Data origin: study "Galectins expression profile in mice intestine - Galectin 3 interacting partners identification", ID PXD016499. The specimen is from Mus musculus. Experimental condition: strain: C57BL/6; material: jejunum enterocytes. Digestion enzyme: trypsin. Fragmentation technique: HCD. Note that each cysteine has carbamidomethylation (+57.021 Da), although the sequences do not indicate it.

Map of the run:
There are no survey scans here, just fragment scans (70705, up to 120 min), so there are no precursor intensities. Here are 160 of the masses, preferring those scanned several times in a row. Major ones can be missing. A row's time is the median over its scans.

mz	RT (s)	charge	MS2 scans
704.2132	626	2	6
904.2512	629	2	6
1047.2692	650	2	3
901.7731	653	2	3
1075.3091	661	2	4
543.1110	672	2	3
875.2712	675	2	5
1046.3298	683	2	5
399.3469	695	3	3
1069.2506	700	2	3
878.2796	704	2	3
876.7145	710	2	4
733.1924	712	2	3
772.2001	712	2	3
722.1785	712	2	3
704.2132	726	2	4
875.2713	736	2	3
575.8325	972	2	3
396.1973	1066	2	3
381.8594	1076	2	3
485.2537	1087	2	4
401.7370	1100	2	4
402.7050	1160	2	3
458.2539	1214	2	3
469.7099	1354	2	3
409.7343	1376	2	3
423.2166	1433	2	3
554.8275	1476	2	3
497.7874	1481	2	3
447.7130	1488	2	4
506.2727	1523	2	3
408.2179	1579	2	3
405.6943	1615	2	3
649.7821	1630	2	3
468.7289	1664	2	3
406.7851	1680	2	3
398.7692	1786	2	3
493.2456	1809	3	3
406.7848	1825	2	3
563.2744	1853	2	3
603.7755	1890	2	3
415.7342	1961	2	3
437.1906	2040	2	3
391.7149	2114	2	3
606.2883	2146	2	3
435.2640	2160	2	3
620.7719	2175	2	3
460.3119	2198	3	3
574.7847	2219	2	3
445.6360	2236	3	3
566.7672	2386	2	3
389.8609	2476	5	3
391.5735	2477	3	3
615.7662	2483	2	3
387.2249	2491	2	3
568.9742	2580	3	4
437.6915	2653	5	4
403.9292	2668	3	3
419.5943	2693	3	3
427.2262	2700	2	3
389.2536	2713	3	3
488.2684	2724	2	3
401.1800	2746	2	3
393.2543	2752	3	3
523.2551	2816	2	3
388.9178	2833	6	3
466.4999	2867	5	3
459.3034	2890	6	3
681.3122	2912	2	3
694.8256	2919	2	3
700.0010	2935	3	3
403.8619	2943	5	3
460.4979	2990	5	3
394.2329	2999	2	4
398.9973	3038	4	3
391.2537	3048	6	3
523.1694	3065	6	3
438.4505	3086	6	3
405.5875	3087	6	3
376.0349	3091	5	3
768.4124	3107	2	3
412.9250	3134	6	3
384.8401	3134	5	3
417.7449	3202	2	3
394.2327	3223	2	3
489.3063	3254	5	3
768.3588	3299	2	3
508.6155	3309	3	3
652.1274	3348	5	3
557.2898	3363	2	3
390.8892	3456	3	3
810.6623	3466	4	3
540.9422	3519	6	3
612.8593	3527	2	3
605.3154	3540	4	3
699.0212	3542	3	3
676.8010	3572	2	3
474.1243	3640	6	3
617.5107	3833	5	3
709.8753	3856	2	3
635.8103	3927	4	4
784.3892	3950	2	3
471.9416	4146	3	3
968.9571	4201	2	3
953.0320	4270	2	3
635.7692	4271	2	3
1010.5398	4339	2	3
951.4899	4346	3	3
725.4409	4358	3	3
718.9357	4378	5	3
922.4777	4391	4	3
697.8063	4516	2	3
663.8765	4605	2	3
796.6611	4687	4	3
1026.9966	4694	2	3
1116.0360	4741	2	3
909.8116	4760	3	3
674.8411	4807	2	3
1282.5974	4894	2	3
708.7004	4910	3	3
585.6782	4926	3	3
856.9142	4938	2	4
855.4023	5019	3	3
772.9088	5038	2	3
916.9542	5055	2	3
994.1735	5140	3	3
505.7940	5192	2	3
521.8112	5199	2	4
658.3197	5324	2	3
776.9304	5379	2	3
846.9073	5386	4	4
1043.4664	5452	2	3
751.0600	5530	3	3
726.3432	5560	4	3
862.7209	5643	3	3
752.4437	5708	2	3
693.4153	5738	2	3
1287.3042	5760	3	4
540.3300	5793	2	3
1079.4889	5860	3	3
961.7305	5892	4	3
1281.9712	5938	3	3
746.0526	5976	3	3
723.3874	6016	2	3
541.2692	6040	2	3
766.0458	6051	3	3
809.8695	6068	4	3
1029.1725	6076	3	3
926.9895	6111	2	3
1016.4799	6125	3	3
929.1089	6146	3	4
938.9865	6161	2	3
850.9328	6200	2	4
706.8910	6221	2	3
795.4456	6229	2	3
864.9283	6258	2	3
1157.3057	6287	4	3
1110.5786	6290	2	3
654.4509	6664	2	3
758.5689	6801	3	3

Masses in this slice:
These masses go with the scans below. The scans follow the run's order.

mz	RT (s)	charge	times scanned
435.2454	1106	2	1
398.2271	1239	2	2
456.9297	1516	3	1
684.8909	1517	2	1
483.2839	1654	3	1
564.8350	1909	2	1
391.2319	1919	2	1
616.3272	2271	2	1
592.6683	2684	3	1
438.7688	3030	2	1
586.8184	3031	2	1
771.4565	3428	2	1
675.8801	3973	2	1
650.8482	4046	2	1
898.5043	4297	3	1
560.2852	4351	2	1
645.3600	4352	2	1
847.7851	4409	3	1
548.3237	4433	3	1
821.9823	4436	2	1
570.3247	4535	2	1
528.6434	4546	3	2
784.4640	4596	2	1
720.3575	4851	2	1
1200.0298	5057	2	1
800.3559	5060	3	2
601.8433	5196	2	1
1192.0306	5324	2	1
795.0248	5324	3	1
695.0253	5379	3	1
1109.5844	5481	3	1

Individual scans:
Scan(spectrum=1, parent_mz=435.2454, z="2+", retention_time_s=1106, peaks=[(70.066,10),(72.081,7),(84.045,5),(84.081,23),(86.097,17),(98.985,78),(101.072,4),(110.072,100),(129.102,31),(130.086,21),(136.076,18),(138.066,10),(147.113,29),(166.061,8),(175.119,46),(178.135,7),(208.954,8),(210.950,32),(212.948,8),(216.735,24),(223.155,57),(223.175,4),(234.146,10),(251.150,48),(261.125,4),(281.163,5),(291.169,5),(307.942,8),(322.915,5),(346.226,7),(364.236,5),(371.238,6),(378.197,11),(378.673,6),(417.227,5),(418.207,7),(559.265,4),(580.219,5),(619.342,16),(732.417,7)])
Match: HLLQSGSK
Probability correct: 99%
Identified fragments: 147.113 y1, 234.146 y2, 291.169 y3, 378.197 y4, 619.342 y6, 732.417 y7, 251.150 b2, 364.236 b3, 129.102 y1-H2O, 130.086 y1-NH3, 346.226 b3-H2O, 281.163 b5-H2O++, 223.155 a2, 84.045 immonium Q-NH3, 84.081 immonium K-NH3, 86.097 immonium L/I, 101.072 immonium Q, 110.072 immonium H

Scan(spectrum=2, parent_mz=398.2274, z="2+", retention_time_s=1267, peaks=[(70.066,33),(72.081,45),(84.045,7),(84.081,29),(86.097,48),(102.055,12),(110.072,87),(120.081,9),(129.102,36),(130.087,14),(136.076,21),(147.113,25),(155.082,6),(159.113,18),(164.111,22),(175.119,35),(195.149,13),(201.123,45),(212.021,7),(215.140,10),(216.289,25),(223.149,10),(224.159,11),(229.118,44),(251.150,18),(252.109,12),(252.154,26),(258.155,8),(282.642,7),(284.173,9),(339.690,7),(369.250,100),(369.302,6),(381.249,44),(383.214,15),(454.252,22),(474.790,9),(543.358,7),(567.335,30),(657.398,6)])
Match: VELAAHR
Probability correct: 90%
Identified fragments: 175.119 y1, 383.214 y3, 454.252 y4, 567.335 y5, 284.173 y5++, 229.118 b2, 339.690 y6-H2O++, 201.123 a2, 72.081 immonium V, 84.045 immonium E-H2O, 86.097 immonium L/I, 102.055 immonium E, 110.072 immonium H

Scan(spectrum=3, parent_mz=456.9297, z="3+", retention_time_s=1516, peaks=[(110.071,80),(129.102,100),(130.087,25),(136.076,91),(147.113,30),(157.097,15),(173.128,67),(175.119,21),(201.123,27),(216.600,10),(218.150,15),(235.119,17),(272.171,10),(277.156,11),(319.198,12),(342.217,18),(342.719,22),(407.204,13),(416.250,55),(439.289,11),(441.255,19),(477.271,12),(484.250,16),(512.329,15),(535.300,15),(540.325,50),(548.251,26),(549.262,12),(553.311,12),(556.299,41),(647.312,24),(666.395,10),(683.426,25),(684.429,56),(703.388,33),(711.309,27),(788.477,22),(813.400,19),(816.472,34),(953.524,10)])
Match: IRGNVYIHPTAK
Probability correct: 99%
Identified fragments: 147.113 y1, 218.150 y2, 319.198 y3, 416.250 y4, 553.311 y5, 277.156 y5++, 666.395 y6, 441.255 b4, 540.325 b5, 703.388 b6, 816.472 b7, 953.524 b8, 477.271 b8++, 129.102 y1-H2O, 130.087 y1-NH3, 201.123 y2-NH3, 535.300 y5-H2O, 512.329 a5, 788.477 a7, 235.119 internal-HP, 407.204 internal-HPTA, 110.071 immonium H, 136.076 immonium Y

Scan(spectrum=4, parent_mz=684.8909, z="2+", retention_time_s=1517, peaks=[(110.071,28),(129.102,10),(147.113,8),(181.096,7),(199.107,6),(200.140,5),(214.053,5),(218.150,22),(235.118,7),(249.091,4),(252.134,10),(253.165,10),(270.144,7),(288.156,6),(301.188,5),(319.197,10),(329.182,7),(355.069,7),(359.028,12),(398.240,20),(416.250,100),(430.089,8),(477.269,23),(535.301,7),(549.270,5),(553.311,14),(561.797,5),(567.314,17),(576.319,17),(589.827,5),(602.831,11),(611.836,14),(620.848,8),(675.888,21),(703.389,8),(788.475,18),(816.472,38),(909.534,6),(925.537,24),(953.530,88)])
The same neutral mass as scan 3, in a different charge state and at about the same time. Shared peaks include scan 3's b7, b8, b8++, y1, y2, y3, y4 and y5.
Match: IRGNVYIHPTAK
Probability correct: 99%
Identified fragments: 147.113 y1, 218.150 y2, 319.197 y3, 416.250 y4, 553.311 y5, 703.389 b6, 816.472 b7, 953.530 b8, 477.269 b8++, 576.319 b10++, 611.836 b11++, 129.102 y1-H2O, 200.140 y2-H2O, 301.188 y3-H2O, 398.240 y4-H2O, 535.301 y5-H2O, 253.165 b2-NH3, 567.314 b10-H2O++, 602.831 b11-H2O++, 788.475 a7, 925.537 a8, 675.888 precursor-H2O++, 181.096 internal-PT-H2O, 199.107 internal-PT, 235.118 internal-HP, 252.134 internal-PTA-H2O, 270.144 internal-PTA, 110.071 immonium H

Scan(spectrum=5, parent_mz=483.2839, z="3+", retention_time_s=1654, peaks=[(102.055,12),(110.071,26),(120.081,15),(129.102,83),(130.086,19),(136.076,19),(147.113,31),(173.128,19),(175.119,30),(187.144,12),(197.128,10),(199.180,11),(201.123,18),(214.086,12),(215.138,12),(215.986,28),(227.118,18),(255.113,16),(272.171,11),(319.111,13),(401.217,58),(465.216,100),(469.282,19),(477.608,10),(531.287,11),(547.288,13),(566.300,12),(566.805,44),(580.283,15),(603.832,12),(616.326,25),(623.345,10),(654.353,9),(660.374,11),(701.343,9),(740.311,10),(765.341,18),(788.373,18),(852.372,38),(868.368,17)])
Match: KIITSTLEKEASK
Probability correct: 90%
Identified fragments: 147.113 y1, 547.288 y10++, 603.832 y11++, 660.374 y12++, 129.102 y1-H2O, 130.086 y1-NH3, 477.608 precursor-NH3+++, 102.055 immonium E

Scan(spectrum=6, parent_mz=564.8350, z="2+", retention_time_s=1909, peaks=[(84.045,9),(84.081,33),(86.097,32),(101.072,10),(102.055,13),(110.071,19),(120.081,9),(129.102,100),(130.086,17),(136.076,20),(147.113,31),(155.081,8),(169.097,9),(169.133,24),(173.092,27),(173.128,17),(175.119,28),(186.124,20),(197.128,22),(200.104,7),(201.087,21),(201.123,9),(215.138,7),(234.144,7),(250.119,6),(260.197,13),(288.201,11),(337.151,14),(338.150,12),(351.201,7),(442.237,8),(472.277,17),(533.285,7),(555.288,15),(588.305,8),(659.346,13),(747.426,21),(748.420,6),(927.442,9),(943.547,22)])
Match: GKPVTLTGDLK
Probability correct: 99%
Identified fragments: 147.113 y1, 260.197 y2, 747.426 y7, 943.547 y9, 472.277 y9++, 186.124 b2, 129.102 y1-H2O, 130.086 y1-NH3, 169.097 b2-NH3, 84.081 immonium K-NH3, 86.097 immonium L/I

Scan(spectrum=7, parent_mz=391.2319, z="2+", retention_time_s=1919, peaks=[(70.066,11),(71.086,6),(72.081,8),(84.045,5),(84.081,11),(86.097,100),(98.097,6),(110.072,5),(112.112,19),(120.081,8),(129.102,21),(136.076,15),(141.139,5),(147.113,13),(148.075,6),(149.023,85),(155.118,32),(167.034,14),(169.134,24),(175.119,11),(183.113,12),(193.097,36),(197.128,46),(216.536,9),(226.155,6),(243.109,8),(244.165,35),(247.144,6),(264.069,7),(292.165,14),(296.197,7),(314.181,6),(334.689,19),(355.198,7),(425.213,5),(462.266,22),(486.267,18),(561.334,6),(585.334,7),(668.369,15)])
Match: no confident match

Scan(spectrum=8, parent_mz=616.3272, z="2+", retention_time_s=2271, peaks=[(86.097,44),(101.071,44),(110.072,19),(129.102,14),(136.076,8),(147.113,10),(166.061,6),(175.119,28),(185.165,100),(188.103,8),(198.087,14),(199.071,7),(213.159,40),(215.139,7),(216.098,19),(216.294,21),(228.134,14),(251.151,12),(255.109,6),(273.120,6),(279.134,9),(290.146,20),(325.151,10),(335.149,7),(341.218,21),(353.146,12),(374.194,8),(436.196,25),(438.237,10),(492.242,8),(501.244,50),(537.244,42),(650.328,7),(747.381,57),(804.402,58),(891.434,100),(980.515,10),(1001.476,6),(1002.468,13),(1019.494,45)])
Match: LVQSGPLTTCR
Probability correct: 99%
Identified fragments: 175.119 y1, 335.149 y2, 436.196 y3, 537.244 y4, 650.328 y5, 747.381 y6, 374.194 y6++, 804.402 y7, 891.434 y8, 1019.494 y9, 213.159 b2, 341.218 b3, 1001.476 y9-H2O, 1002.468 y9-NH3, 501.244 y9-H2O++, 185.165 a2, 188.103 internal-QS-CO, 198.087 internal-QS-H2O, 215.139 internal-LT, 216.098 internal-QS, 228.134 internal-VQ, 255.109 internal-QSG-H2O, 273.120 internal-QSG, 86.097 immonium L/I, 101.071 immonium Q

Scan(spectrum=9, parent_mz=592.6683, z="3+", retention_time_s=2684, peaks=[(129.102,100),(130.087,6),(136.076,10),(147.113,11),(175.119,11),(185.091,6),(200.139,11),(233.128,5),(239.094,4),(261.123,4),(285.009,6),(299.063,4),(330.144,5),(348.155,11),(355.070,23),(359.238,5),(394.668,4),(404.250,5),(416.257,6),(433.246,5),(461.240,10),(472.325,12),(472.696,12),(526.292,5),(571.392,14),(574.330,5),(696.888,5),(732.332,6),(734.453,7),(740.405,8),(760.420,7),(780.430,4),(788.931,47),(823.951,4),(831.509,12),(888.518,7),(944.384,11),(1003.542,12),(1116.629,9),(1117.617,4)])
Match: AKPSYLIDKNLESAVK
Probability correct: 99%
Identified fragments: 147.113 y1, 404.250 y4, 760.420 y7, 888.518 y8, 1003.542 y9, 1116.629 y10, 696.888 y12++, 740.405 y13++, 788.931 y14++, 526.292 y14+++, 200.139 b2, 129.102 y1-H2O, 130.087 y1-NH3, 330.144 internal-PSY-H2O, 348.155 internal-PSY, 461.240 internal-PSYL, 136.076 immonium Y

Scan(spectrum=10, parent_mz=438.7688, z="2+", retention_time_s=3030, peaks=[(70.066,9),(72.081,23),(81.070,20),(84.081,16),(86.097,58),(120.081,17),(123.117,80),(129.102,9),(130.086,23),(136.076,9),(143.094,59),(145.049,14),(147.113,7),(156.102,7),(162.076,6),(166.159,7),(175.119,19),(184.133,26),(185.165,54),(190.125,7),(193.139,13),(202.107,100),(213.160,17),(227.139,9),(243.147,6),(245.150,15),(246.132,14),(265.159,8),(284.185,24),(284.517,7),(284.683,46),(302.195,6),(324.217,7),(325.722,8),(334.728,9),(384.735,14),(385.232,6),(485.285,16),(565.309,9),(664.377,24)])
Match: LVVNYLR
Probability correct: 95%
Identified fragments: 175.119 y1, 565.309 y4, 664.377 y5, 213.160 b2, 185.165 a2, 72.081 immonium V, 86.097 immonium L/I, 136.076 immonium Y

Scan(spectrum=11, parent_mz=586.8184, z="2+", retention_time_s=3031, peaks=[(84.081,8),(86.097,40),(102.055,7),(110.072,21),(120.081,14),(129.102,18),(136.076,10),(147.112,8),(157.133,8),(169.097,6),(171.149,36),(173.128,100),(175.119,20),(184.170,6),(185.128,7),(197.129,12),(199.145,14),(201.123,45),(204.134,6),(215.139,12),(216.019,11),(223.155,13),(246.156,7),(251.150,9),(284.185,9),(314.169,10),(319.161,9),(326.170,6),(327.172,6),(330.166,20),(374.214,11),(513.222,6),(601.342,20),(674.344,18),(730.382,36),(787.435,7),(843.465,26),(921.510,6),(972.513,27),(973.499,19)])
Match: SIEIENLQAR
Probability correct: 99%
Identified fragments: 175.119 y1, 246.156 y2, 374.214 y3, 601.342 y5, 730.382 y6, 843.465 y7, 972.513 y8, 201.123 b2, 330.166 b3, 173.128 a2, 86.097 immonium L/I, 102.055 immonium E

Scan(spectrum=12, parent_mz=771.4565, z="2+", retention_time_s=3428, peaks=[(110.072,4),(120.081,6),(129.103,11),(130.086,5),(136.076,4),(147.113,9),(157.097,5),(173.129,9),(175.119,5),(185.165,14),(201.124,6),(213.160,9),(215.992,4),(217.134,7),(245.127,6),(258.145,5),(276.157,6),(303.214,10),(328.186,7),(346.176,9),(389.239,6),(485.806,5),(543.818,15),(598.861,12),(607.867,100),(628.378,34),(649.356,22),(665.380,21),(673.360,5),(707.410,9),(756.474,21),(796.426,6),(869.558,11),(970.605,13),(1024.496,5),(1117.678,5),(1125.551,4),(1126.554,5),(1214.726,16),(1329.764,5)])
Match: VLDPFTIKPLDRK
Probability correct: 99%
Identified fragments: 147.113 y1, 303.214 y2, 628.378 y5, 756.474 y6, 869.558 y7, 970.605 y8, 485.806 y8++, 1117.678 y9, 1214.726 y10, 607.867 y10++, 1329.764 y11, 665.380 y11++, 213.160 b2, 328.186 b3, 673.360 b6, 129.103 y1-H2O, 130.086 y1-NH3, 598.861 y10-H2O++, 185.165 a2, 217.134 internal-PF-CO, 245.127 internal-PF, 346.176 internal-PFT, 120.081 immonium F
Probably co-isolated: VGSGDTNNFPYLEK (2+, m/z 770.87): 157.097 b2, 276.157 y2, 389.239 y3, 649.356 y5, 796.426 y6, 1125.551 y9

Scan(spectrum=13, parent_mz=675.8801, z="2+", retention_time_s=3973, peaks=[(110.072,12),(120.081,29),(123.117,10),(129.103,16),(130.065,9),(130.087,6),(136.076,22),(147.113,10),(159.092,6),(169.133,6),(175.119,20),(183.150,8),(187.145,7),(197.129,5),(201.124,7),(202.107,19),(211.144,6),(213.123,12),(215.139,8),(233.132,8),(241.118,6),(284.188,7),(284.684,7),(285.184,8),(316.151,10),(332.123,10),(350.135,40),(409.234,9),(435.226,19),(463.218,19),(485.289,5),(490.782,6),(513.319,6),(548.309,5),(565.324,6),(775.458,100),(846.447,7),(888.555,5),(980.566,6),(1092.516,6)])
Match: FSDLIPIGVPHR
Probability correct: 99%
Identified fragments: 175.119 y1, 409.234 y3, 565.324 y5, 775.458 y7, 350.135 b3, 463.218 b4, 332.123 b3-H2O, 435.226 a4, 169.133 internal-VP-CO, 183.150 internal-IP-CO, 197.129 internal-VP, 211.144 internal-IP, 316.151 internal-SDL, 110.072 immonium H, 120.081 immonium F

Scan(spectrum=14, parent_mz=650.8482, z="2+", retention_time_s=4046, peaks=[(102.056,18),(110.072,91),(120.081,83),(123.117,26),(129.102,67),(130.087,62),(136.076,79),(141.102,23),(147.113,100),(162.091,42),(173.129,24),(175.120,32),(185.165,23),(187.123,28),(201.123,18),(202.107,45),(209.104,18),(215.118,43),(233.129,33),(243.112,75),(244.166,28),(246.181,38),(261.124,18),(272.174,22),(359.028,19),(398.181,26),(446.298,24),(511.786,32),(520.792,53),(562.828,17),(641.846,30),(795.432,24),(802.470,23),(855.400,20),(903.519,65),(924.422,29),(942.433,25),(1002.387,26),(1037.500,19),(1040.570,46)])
Match: [Acetyl]-FAHTNIESLVK
Probability correct: 75%
Competing matches: something else 25%
Identified fragments: 147.113 y1, 246.181 y2, 446.298 y4, 802.470 y7, 903.519 y8, 1040.570 y9, 520.792 y9++, 261.124 b2, 398.181 b3, 855.400 b7, 942.433 b8, 129.102 y1-H2O, 130.087 y1-NH3, 511.786 y9-H2O++, 243.112 b2-H2O, 924.422 b8-H2O, 1037.500 b9-H2O, 162.091 a1, 233.129 a2, 641.846 precursor-H2O++, 173.129 internal-SL-CO, 201.123 internal-SL, 209.104 internal-AH, 102.056 immonium E, 110.072 immonium H, 120.081 immonium F

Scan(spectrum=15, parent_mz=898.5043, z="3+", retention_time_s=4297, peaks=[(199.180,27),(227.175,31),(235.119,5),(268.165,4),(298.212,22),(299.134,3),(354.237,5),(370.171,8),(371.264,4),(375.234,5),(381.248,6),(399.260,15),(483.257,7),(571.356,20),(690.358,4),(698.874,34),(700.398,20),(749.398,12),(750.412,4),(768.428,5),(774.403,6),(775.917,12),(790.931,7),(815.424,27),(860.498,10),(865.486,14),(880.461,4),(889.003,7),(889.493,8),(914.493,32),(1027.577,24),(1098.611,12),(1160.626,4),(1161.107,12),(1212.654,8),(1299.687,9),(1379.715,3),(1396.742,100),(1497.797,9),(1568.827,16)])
Match: HPLTGQLLPLITDTTVQPHVGTGAVK
Probability correct: 60%
Competing matches: something else 40%
Identified fragments: 768.428 y8, 865.486 y9, 235.119 b2, 860.498 b8, 700.398 b13++, 1160.626 b22++, 750.412 y8-H2O

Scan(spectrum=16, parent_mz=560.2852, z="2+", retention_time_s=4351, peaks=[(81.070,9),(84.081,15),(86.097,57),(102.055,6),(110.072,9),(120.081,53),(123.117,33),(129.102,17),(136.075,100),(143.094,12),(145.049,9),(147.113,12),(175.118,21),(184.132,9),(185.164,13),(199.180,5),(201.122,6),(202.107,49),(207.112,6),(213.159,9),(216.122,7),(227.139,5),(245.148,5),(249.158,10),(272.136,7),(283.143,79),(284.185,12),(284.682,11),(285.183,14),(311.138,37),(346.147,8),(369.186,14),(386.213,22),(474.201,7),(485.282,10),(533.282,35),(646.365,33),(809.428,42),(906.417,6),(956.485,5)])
Match: YFYLFPNR
Probability correct: 99%
Identified fragments: 175.118 y1, 386.213 y3, 533.282 y4, 646.365 y5, 809.428 y6, 311.138 b2, 474.201 b3, 272.136 y2-NH3, 369.186 y3-NH3, 283.143 a2, 86.097 immonium L/I, 120.081 immonium F, 136.075 immonium Y

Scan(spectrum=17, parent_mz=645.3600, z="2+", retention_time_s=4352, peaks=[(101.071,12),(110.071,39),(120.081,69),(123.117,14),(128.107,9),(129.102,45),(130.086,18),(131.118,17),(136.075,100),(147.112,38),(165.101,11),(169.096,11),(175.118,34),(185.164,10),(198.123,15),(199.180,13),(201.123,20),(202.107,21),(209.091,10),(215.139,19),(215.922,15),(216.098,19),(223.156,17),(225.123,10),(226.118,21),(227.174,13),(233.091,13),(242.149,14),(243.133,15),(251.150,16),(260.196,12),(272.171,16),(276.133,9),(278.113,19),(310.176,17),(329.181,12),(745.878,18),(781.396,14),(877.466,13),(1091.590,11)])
Match: [Delta:H(2)C(2)]-QALQDTLALYK
Probability correct: 30%
Competing matches: something else 70%
Identified fragments: 147.112 y1, 310.176 y2, 226.118 b2, 129.102 y1-H2O, 130.086 y1-NH3, 209.091 b2-NH3, 198.123 a2, 101.071 immonium Q, 136.075 immonium Y

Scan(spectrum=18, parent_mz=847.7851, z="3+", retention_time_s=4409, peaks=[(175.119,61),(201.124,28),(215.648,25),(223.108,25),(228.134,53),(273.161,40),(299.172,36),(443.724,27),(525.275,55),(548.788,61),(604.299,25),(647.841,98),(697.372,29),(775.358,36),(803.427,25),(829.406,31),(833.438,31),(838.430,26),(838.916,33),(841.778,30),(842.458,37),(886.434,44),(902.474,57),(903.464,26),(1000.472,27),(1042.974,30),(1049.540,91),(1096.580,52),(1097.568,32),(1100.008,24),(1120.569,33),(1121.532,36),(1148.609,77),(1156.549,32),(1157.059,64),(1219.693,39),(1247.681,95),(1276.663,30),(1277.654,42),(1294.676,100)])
Match: VSDRLPAYFVVPTPLPEDDVRR
Probability correct: 90%
Identified fragments: 175.119 y1, 215.648 y3++, 273.161 y4++, 886.434 y7, 443.724 y7++, 1096.580 y9, 548.788 y9++, 1294.676 y11, 647.841 y11++, 697.372 y12++, 902.474 b8, 1049.540 b9, 525.275 b9++, 1148.609 b10, 1247.681 b11, 1276.663 y11-H2O, 1277.654 y11-NH3, 841.778 precursor-H2O+++

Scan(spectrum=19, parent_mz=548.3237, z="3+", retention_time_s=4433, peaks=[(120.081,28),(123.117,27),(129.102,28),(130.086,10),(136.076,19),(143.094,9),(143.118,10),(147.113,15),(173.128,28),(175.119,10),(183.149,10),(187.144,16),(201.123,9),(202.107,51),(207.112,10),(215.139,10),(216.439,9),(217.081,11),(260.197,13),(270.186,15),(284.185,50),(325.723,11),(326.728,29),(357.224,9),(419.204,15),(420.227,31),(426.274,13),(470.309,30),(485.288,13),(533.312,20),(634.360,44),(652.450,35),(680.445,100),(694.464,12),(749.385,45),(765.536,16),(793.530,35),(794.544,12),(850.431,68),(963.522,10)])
Match: VTRLPLLTDTLCLK
Probability correct: 99%
Identified fragments: 147.113 y1, 260.197 y2, 420.227 y3, 533.312 y4, 634.360 y5, 749.385 y6, 850.431 y7, 963.522 y8, 201.123 b2, 357.224 b3, 470.309 b4, 284.185 b5++, 680.445 b6, 793.530 b7, 129.102 y1-H2O, 130.086 y1-NH3, 173.128 a2, 652.450 a6, 765.536 a7, 187.144 internal-LT-CO, 215.139 internal-LT, 217.081 internal-TD

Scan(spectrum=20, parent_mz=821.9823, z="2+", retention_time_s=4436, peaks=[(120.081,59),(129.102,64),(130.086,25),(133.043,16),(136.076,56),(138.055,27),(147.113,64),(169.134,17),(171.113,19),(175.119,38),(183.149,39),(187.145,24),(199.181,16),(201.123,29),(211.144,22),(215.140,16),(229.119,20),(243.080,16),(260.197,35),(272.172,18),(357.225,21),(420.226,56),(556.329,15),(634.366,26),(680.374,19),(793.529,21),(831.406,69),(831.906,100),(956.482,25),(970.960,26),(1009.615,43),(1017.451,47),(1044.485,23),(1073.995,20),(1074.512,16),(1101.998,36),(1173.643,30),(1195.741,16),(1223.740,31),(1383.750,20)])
The same neutral mass as scan 19, at another charge and at about the same time. Recurring here: scan 19's b2, b3, b7, y1, y2, y3 and y5.
Match: VTRLPLLTDTLCLK
Probability correct: 99%
Identified fragments: 147.113 y1, 260.197 y2, 420.226 y3, 634.366 y5, 1173.643 y10, 201.123 b2, 357.225 b3, 793.529 b7, 1009.615 b9, 1223.740 b11, 1383.750 b12, 129.102 y1-H2O, 130.086 y1-NH3, 1195.741 a11, 133.043 immonium C(cam)

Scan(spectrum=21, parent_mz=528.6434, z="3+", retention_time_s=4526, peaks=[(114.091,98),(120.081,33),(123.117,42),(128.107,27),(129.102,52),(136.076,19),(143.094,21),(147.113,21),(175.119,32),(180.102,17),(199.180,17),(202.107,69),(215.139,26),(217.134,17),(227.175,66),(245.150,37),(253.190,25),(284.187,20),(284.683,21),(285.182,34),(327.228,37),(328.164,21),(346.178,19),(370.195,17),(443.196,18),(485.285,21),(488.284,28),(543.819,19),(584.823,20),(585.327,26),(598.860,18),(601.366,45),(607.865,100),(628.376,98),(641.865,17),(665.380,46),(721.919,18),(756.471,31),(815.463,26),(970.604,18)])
Against scan 12, this peptide measures about 42.01 Da heavier. Recurring here: scan 12's y1, y5, y6, y8, y10++ and y11++. Shifted by that mass: that scan's b3 to 370.195.
Match: [Acetyl]-VLDPFTIKPLDRK
Probability correct: 85%
Competing matches: something else 15%
Identified fragments: 147.113 y1, 628.376 y5, 756.471 y6, 970.604 y8, 607.865 y10++, 665.380 y11++, 721.919 y12++, 370.195 b3, 129.102 y1-H2O, 598.860 y10-H2O++, 114.091 a1, 227.175 a2, 215.139 internal-TI, 328.164 internal-PFT-H2O, 346.178 internal-PFT, 120.081 immonium F

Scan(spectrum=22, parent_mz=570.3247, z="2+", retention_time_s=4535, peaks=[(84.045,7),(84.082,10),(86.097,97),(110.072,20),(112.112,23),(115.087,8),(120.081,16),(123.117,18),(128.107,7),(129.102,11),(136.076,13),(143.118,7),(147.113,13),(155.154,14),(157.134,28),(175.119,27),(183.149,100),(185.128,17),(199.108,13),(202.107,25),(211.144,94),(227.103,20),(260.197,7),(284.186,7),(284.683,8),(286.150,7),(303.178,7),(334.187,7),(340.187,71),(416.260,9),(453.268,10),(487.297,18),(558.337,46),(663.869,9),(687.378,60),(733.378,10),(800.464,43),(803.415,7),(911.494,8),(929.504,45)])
Match: [Delta:H(2)C(2)]-LAELEAALQR
Probability correct: 85%
Competing matches: something else 15%
Identified fragments: 175.119 y1, 303.178 y2, 416.260 y3, 487.297 y4, 558.337 y5, 687.378 y6, 800.464 y7, 929.504 y8, 211.144 b2, 340.187 b3, 453.268 b4, 286.150 y2-NH3, 911.494 y8-H2O, 112.112 a1, 183.149 a2, 157.134 internal-AL-CO, 185.128 internal-AL, 84.045 immonium E-H2O, 86.097 immonium L/I

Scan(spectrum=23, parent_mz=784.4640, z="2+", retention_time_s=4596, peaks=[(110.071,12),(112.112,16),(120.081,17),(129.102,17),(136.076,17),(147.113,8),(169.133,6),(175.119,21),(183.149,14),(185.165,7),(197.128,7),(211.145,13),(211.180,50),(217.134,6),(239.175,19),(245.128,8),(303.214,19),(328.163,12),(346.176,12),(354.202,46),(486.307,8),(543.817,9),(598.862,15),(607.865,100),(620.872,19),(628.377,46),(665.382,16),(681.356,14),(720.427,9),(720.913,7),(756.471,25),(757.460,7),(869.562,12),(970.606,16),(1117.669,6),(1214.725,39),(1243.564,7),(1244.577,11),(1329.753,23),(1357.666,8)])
Against scan 12, the neutral mass is about 26.02 Da heavier. Shared peaks include that scan's y6, y7, y8, y9, y10, y10++, y11 and y11++. Moved by the same mass: scan 12's b2 to 239.175, b3 to 354.202.
Match: [Delta:H(2)C(2)]-VLDPFTIKPLDRK
Probability correct: 85%
Competing matches: something else 15%
Identified fragments: 147.113 y1, 303.214 y2, 628.377 y5, 756.471 y6, 869.562 y7, 970.606 y8, 1117.669 y9, 1214.725 y10, 607.865 y10++, 1329.753 y11, 665.382 y11++, 239.175 b2, 354.202 b3, 129.102 y1-H2O, 598.862 y10-H2O++, 681.356 b6-H2O, 211.180 a2, 183.149 internal-PL-CO, 211.145 internal-PL, 217.134 internal-PF-CO, 245.128 internal-PF, 328.163 internal-PFT-H2O, 346.176 internal-PFT, 120.081 immonium F

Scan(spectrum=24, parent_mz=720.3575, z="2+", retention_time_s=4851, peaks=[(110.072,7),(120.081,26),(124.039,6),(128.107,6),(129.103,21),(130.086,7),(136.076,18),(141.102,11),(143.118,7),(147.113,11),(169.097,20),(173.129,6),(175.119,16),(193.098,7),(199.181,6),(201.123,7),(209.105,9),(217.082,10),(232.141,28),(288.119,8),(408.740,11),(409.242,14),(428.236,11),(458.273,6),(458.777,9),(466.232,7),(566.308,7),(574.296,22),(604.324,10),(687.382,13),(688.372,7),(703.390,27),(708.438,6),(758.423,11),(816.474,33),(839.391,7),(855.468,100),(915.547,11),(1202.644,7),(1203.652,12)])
Match: GM[Oxidation]ELSDLIVFN[Deamidated]GK
Probability correct: 35%
Competing matches: something else 65%
Identified fragments: 147.113 y1, 466.232 y4, 129.103 y1-H2O, 130.086 y1-NH3, 120.081 immonium F

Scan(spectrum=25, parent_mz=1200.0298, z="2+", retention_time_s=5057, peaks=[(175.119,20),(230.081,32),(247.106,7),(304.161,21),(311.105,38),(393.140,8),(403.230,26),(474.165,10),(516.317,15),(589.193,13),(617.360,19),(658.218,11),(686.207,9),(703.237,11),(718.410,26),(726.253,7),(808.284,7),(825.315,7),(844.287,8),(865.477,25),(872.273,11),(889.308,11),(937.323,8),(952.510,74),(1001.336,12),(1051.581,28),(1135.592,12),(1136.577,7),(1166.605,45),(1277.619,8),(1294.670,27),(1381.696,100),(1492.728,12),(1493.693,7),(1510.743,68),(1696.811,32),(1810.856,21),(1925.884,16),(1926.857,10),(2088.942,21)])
Match: YM[Oxidation]YDNWESQDVSFTTLVER
Probability correct: 99%
Identified fragments: 175.119 y1, 304.161 y2, 403.230 y3, 516.317 y4, 617.360 y5, 718.410 y6, 865.477 y7, 952.510 y8, 1051.581 y9, 1166.605 y10, 1294.670 y11, 1381.696 y12, 1510.743 y13, 1696.811 y14, 1810.856 y15, 1925.884 y16, 2088.942 y17, 311.105 b2, 474.165 b3, 589.193 b4, 703.237 b5, 889.308 b6, 1277.619 y11-NH3, 1492.728 y13-H2O, 1493.693 y13-NH3, 247.106 b2-CH4SO, 686.207 b5-NH3, 825.315 b6-CH4SO, 1001.336 b7-NH3, 393.140 internal-YDN

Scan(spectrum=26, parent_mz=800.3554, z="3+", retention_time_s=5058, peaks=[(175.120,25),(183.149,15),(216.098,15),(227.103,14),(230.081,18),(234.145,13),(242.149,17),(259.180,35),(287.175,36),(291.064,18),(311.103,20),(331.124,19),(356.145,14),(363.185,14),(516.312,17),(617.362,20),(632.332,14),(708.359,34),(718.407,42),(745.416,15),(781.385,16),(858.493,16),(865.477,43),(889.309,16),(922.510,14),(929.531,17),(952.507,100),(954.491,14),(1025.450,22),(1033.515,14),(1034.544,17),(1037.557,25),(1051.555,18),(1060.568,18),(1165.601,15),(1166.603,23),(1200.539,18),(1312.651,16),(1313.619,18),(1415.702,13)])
Same neutral mass as scan 25, in a different charge state and at about the same time. Shared peaks include scan 25's b6, y1, y4, y5, y6, y7, y8 and y10.
Match: YM[Oxidation]YDNWESQDVSFTTLVER
Probability correct: 99%
Identified fragments: 175.120 y1, 516.312 y4, 617.362 y5, 718.407 y6, 865.477 y7, 952.507 y8, 1166.603 y10, 311.103 b2, 889.309 b6, 1034.544 y9-NH3, 331.124 internal-SQD

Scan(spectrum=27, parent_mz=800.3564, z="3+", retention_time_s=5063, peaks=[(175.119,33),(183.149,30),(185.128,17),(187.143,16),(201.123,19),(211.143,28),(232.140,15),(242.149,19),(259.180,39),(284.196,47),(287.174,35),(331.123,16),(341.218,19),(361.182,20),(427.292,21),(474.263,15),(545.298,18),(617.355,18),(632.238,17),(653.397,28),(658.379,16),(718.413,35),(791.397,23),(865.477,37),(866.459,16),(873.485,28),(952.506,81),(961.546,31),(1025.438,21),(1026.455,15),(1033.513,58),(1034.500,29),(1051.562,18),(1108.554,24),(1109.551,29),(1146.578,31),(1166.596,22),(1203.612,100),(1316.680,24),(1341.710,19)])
Same neutral mass as scan 25, in a different charge state and at about the same time. Shared peaks include scan 25's y1, y5, y6, y7, y8, y9 and y10.
Match: YM[Oxidation]YDNWESQDVSFTTLVER
Probability correct: 90%
Identified fragments: 175.119 y1, 617.355 y5, 718.413 y6, 865.477 y7, 952.506 y8, 1051.562 y9, 1166.596 y10, 331.123 internal-SQD

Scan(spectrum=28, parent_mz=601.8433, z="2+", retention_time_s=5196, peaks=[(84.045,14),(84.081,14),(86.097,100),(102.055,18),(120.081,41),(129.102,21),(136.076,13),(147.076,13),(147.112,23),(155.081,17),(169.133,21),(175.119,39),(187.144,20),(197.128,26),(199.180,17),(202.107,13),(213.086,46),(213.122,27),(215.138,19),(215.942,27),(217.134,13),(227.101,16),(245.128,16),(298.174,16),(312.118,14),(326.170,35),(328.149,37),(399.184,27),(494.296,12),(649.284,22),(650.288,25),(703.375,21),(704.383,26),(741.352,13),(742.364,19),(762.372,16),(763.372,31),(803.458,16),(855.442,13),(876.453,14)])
Match: [Delta:H(2)C(2)]-LGGNEIVSFLK
Probability correct: 35%
Competing matches: something else 65%
Identified fragments: 147.112 y1, 494.296 y4, 197.128 b2, 129.102 y1-H2O, 169.133 a2, 84.045 immonium E-H2O, 84.081 immonium K-NH3, 86.097 immonium L/I, 102.055 immonium E, 120.081 immonium F

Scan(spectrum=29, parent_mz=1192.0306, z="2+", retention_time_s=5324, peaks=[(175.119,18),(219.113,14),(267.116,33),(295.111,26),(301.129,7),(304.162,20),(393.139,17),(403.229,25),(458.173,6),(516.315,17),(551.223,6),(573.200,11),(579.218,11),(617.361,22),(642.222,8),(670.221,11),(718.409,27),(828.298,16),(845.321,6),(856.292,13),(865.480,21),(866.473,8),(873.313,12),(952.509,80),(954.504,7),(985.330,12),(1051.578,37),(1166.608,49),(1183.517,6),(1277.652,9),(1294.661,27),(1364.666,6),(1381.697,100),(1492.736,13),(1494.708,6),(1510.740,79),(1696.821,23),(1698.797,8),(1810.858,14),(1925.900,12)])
Against scan 26, this peptide measures about 16.00 Da lighter. The peaks in common include scan 26's y1, y4, y5, y6, y7, y8 and y10. Moved by the same mass: that scan's b2 to 295.111.
Match: YMYDNWESQDVSFTTLVER
Probability correct: 99%
Identified fragments: 175.119 y1, 304.162 y2, 403.229 y3, 516.315 y4, 617.361 y5, 718.409 y6, 865.480 y7, 952.509 y8, 1051.578 y9, 1166.608 y10, 1294.661 y11, 1381.697 y12, 1510.740 y13, 1696.821 y14, 1810.858 y15, 1925.900 y16, 295.111 b2, 458.173 b3, 573.200 b4, 1364.666 y12-NH3, 1492.736 y13-H2O, 670.221 b5-NH3, 856.292 b6-NH3, 985.330 b7-NH3, 267.116 a2, 1183.517 precursor-NH3++, 301.129 internal-NW, 393.139 internal-YDN, 579.218 internal-YDNW

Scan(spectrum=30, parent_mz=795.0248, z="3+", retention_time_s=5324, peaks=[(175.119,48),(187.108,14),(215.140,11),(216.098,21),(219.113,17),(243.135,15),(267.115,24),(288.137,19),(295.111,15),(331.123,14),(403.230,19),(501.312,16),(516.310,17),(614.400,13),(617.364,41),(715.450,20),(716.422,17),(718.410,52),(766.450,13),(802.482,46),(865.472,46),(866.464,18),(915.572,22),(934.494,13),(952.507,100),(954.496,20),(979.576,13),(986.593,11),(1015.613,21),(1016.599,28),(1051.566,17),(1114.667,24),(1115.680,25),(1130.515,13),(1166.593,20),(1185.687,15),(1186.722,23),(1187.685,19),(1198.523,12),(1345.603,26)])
The same neutral mass as scan 29, at another charge and at about the same time. The peaks in common include scan 29's y3, y4, y5, y6, y7, y8, y9 and y10.
Match: YMYDNWESQDVSFTTLVER
Probability correct: 99%
Identified fragments: 175.119 y1, 403.230 y3, 516.310 y4, 617.364 y5, 718.410 y6, 865.472 y7, 952.507 y8, 1051.566 y9, 1166.593 y10, 295.111 b2, 934.494 y8-H2O, 267.115 a2, 187.108 internal-VS, 215.140 internal-TL, 216.098 internal-SQ, 331.123 internal-SQD

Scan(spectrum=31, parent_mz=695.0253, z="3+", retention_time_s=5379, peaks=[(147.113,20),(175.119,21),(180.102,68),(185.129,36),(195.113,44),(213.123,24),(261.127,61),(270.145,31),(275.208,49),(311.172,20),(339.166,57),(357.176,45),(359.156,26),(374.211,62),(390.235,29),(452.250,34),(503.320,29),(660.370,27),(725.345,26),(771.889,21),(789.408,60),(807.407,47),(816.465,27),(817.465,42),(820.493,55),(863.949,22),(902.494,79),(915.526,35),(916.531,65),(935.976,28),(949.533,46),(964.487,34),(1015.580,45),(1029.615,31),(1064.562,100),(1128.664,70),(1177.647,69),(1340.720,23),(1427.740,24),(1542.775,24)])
Match: [Acetyl]-LGGSLADSYLDEGFLLDKK
Probability correct: 85%
Competing matches: something else 15%
Identified fragments: 147.113 y1, 275.208 y2, 390.235 y3, 503.320 y4, 820.493 y7, 949.533 y8, 1064.562 y9, 1177.647 y10, 1340.720 y11, 1427.740 y12, 1542.775 y13, 771.889 y13++, 807.407 y14++, 863.949 y15++, 935.976 y17++, 964.487 y18++, 213.123 b2, 270.145 b3, 357.176 b4, 195.113 b2-H2O, 339.166 b4-H2O, 452.250 b5-H2O, 725.345 b8-H2O, 185.129 a2

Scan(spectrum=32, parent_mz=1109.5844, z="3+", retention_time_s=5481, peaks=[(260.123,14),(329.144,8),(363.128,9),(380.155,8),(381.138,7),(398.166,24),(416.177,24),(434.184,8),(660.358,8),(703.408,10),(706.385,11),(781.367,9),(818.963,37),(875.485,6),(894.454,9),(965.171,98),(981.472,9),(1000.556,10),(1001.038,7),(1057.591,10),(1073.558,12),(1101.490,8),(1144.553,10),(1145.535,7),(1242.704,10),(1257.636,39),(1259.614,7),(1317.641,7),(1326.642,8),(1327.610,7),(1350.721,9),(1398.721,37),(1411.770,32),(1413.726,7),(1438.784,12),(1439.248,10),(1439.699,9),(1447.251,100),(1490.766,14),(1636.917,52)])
Match: TGTSSPPSEQELLSYIPKPLQWQVNTANIK
Probability correct: 90%
Identified fragments: 660.358 y6, 1073.558 y9, 1411.770 y12, 706.385 y12++, 1636.917 y14, 818.963 y14++, 1000.556 y17++, 1447.251 y25++, 1490.766 y26++, 260.123 b3, 434.184 b5, 1101.490 b11, 1438.784 y25-NH3++, 329.144 b4-H2O, 416.177 b5-H2O

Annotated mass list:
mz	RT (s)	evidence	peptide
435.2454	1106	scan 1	HLLQSGSK
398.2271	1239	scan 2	VELAAHR
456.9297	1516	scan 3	IRGNVYIHPTAK
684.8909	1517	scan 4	IRGNVYIHPTAK
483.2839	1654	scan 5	KIITSTLEKEASK
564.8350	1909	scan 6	GKPVTLTGDLK
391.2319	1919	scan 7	not assigned
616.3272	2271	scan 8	LVQSGPLTTCR
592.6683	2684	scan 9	AKPSYLIDKNLESAVK
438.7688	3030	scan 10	LVVNYLR
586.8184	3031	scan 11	SIEIENLQAR
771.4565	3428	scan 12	VLDPFTIKPLDRK
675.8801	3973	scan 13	FSDLIPIGVPHR
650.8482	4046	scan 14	[Acetyl]-FAHTNIESLVK (uncertain)
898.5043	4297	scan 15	HPLTGQLLPLITDTTVQPHVGTGAVK (uncertain)
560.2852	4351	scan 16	YFYLFPNR
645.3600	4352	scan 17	[Delta:H(2)C(2)]-QALQDTLALYK (only a guess)
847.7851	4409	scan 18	VSDRLPAYFVVPTPLPEDDVRR
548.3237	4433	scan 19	VTRLPLLTDTLCLK
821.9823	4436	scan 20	VTRLPLLTDTLCLK
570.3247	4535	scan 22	[Delta:H(2)C(2)]-LAELEAALQR
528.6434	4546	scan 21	[Acetyl]-VLDPFTIKPLDRK
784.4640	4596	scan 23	[Delta:H(2)C(2)]-VLDPFTIKPLDRK
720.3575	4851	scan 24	GM[Oxidation]ELSDLIVFN[Deamidated]GK (only a guess)
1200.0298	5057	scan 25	YM[Oxidation]YDNWESQDVSFTTLVER
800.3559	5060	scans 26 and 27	YM[Oxidation]YDNWESQDVSFTTLVER
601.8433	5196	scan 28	[Delta:H(2)C(2)]-LGGNEIVSFLK (only a guess)
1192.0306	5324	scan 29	YMYDNWESQDVSFTTLVER
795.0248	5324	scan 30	YMYDNWESQDVSFTTLVER
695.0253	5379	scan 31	[Acetyl]-LGGSLADSYLDEGFLLDKK
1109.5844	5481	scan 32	TGTSSPPSEQELLSYIPKPLQWQVNTANIK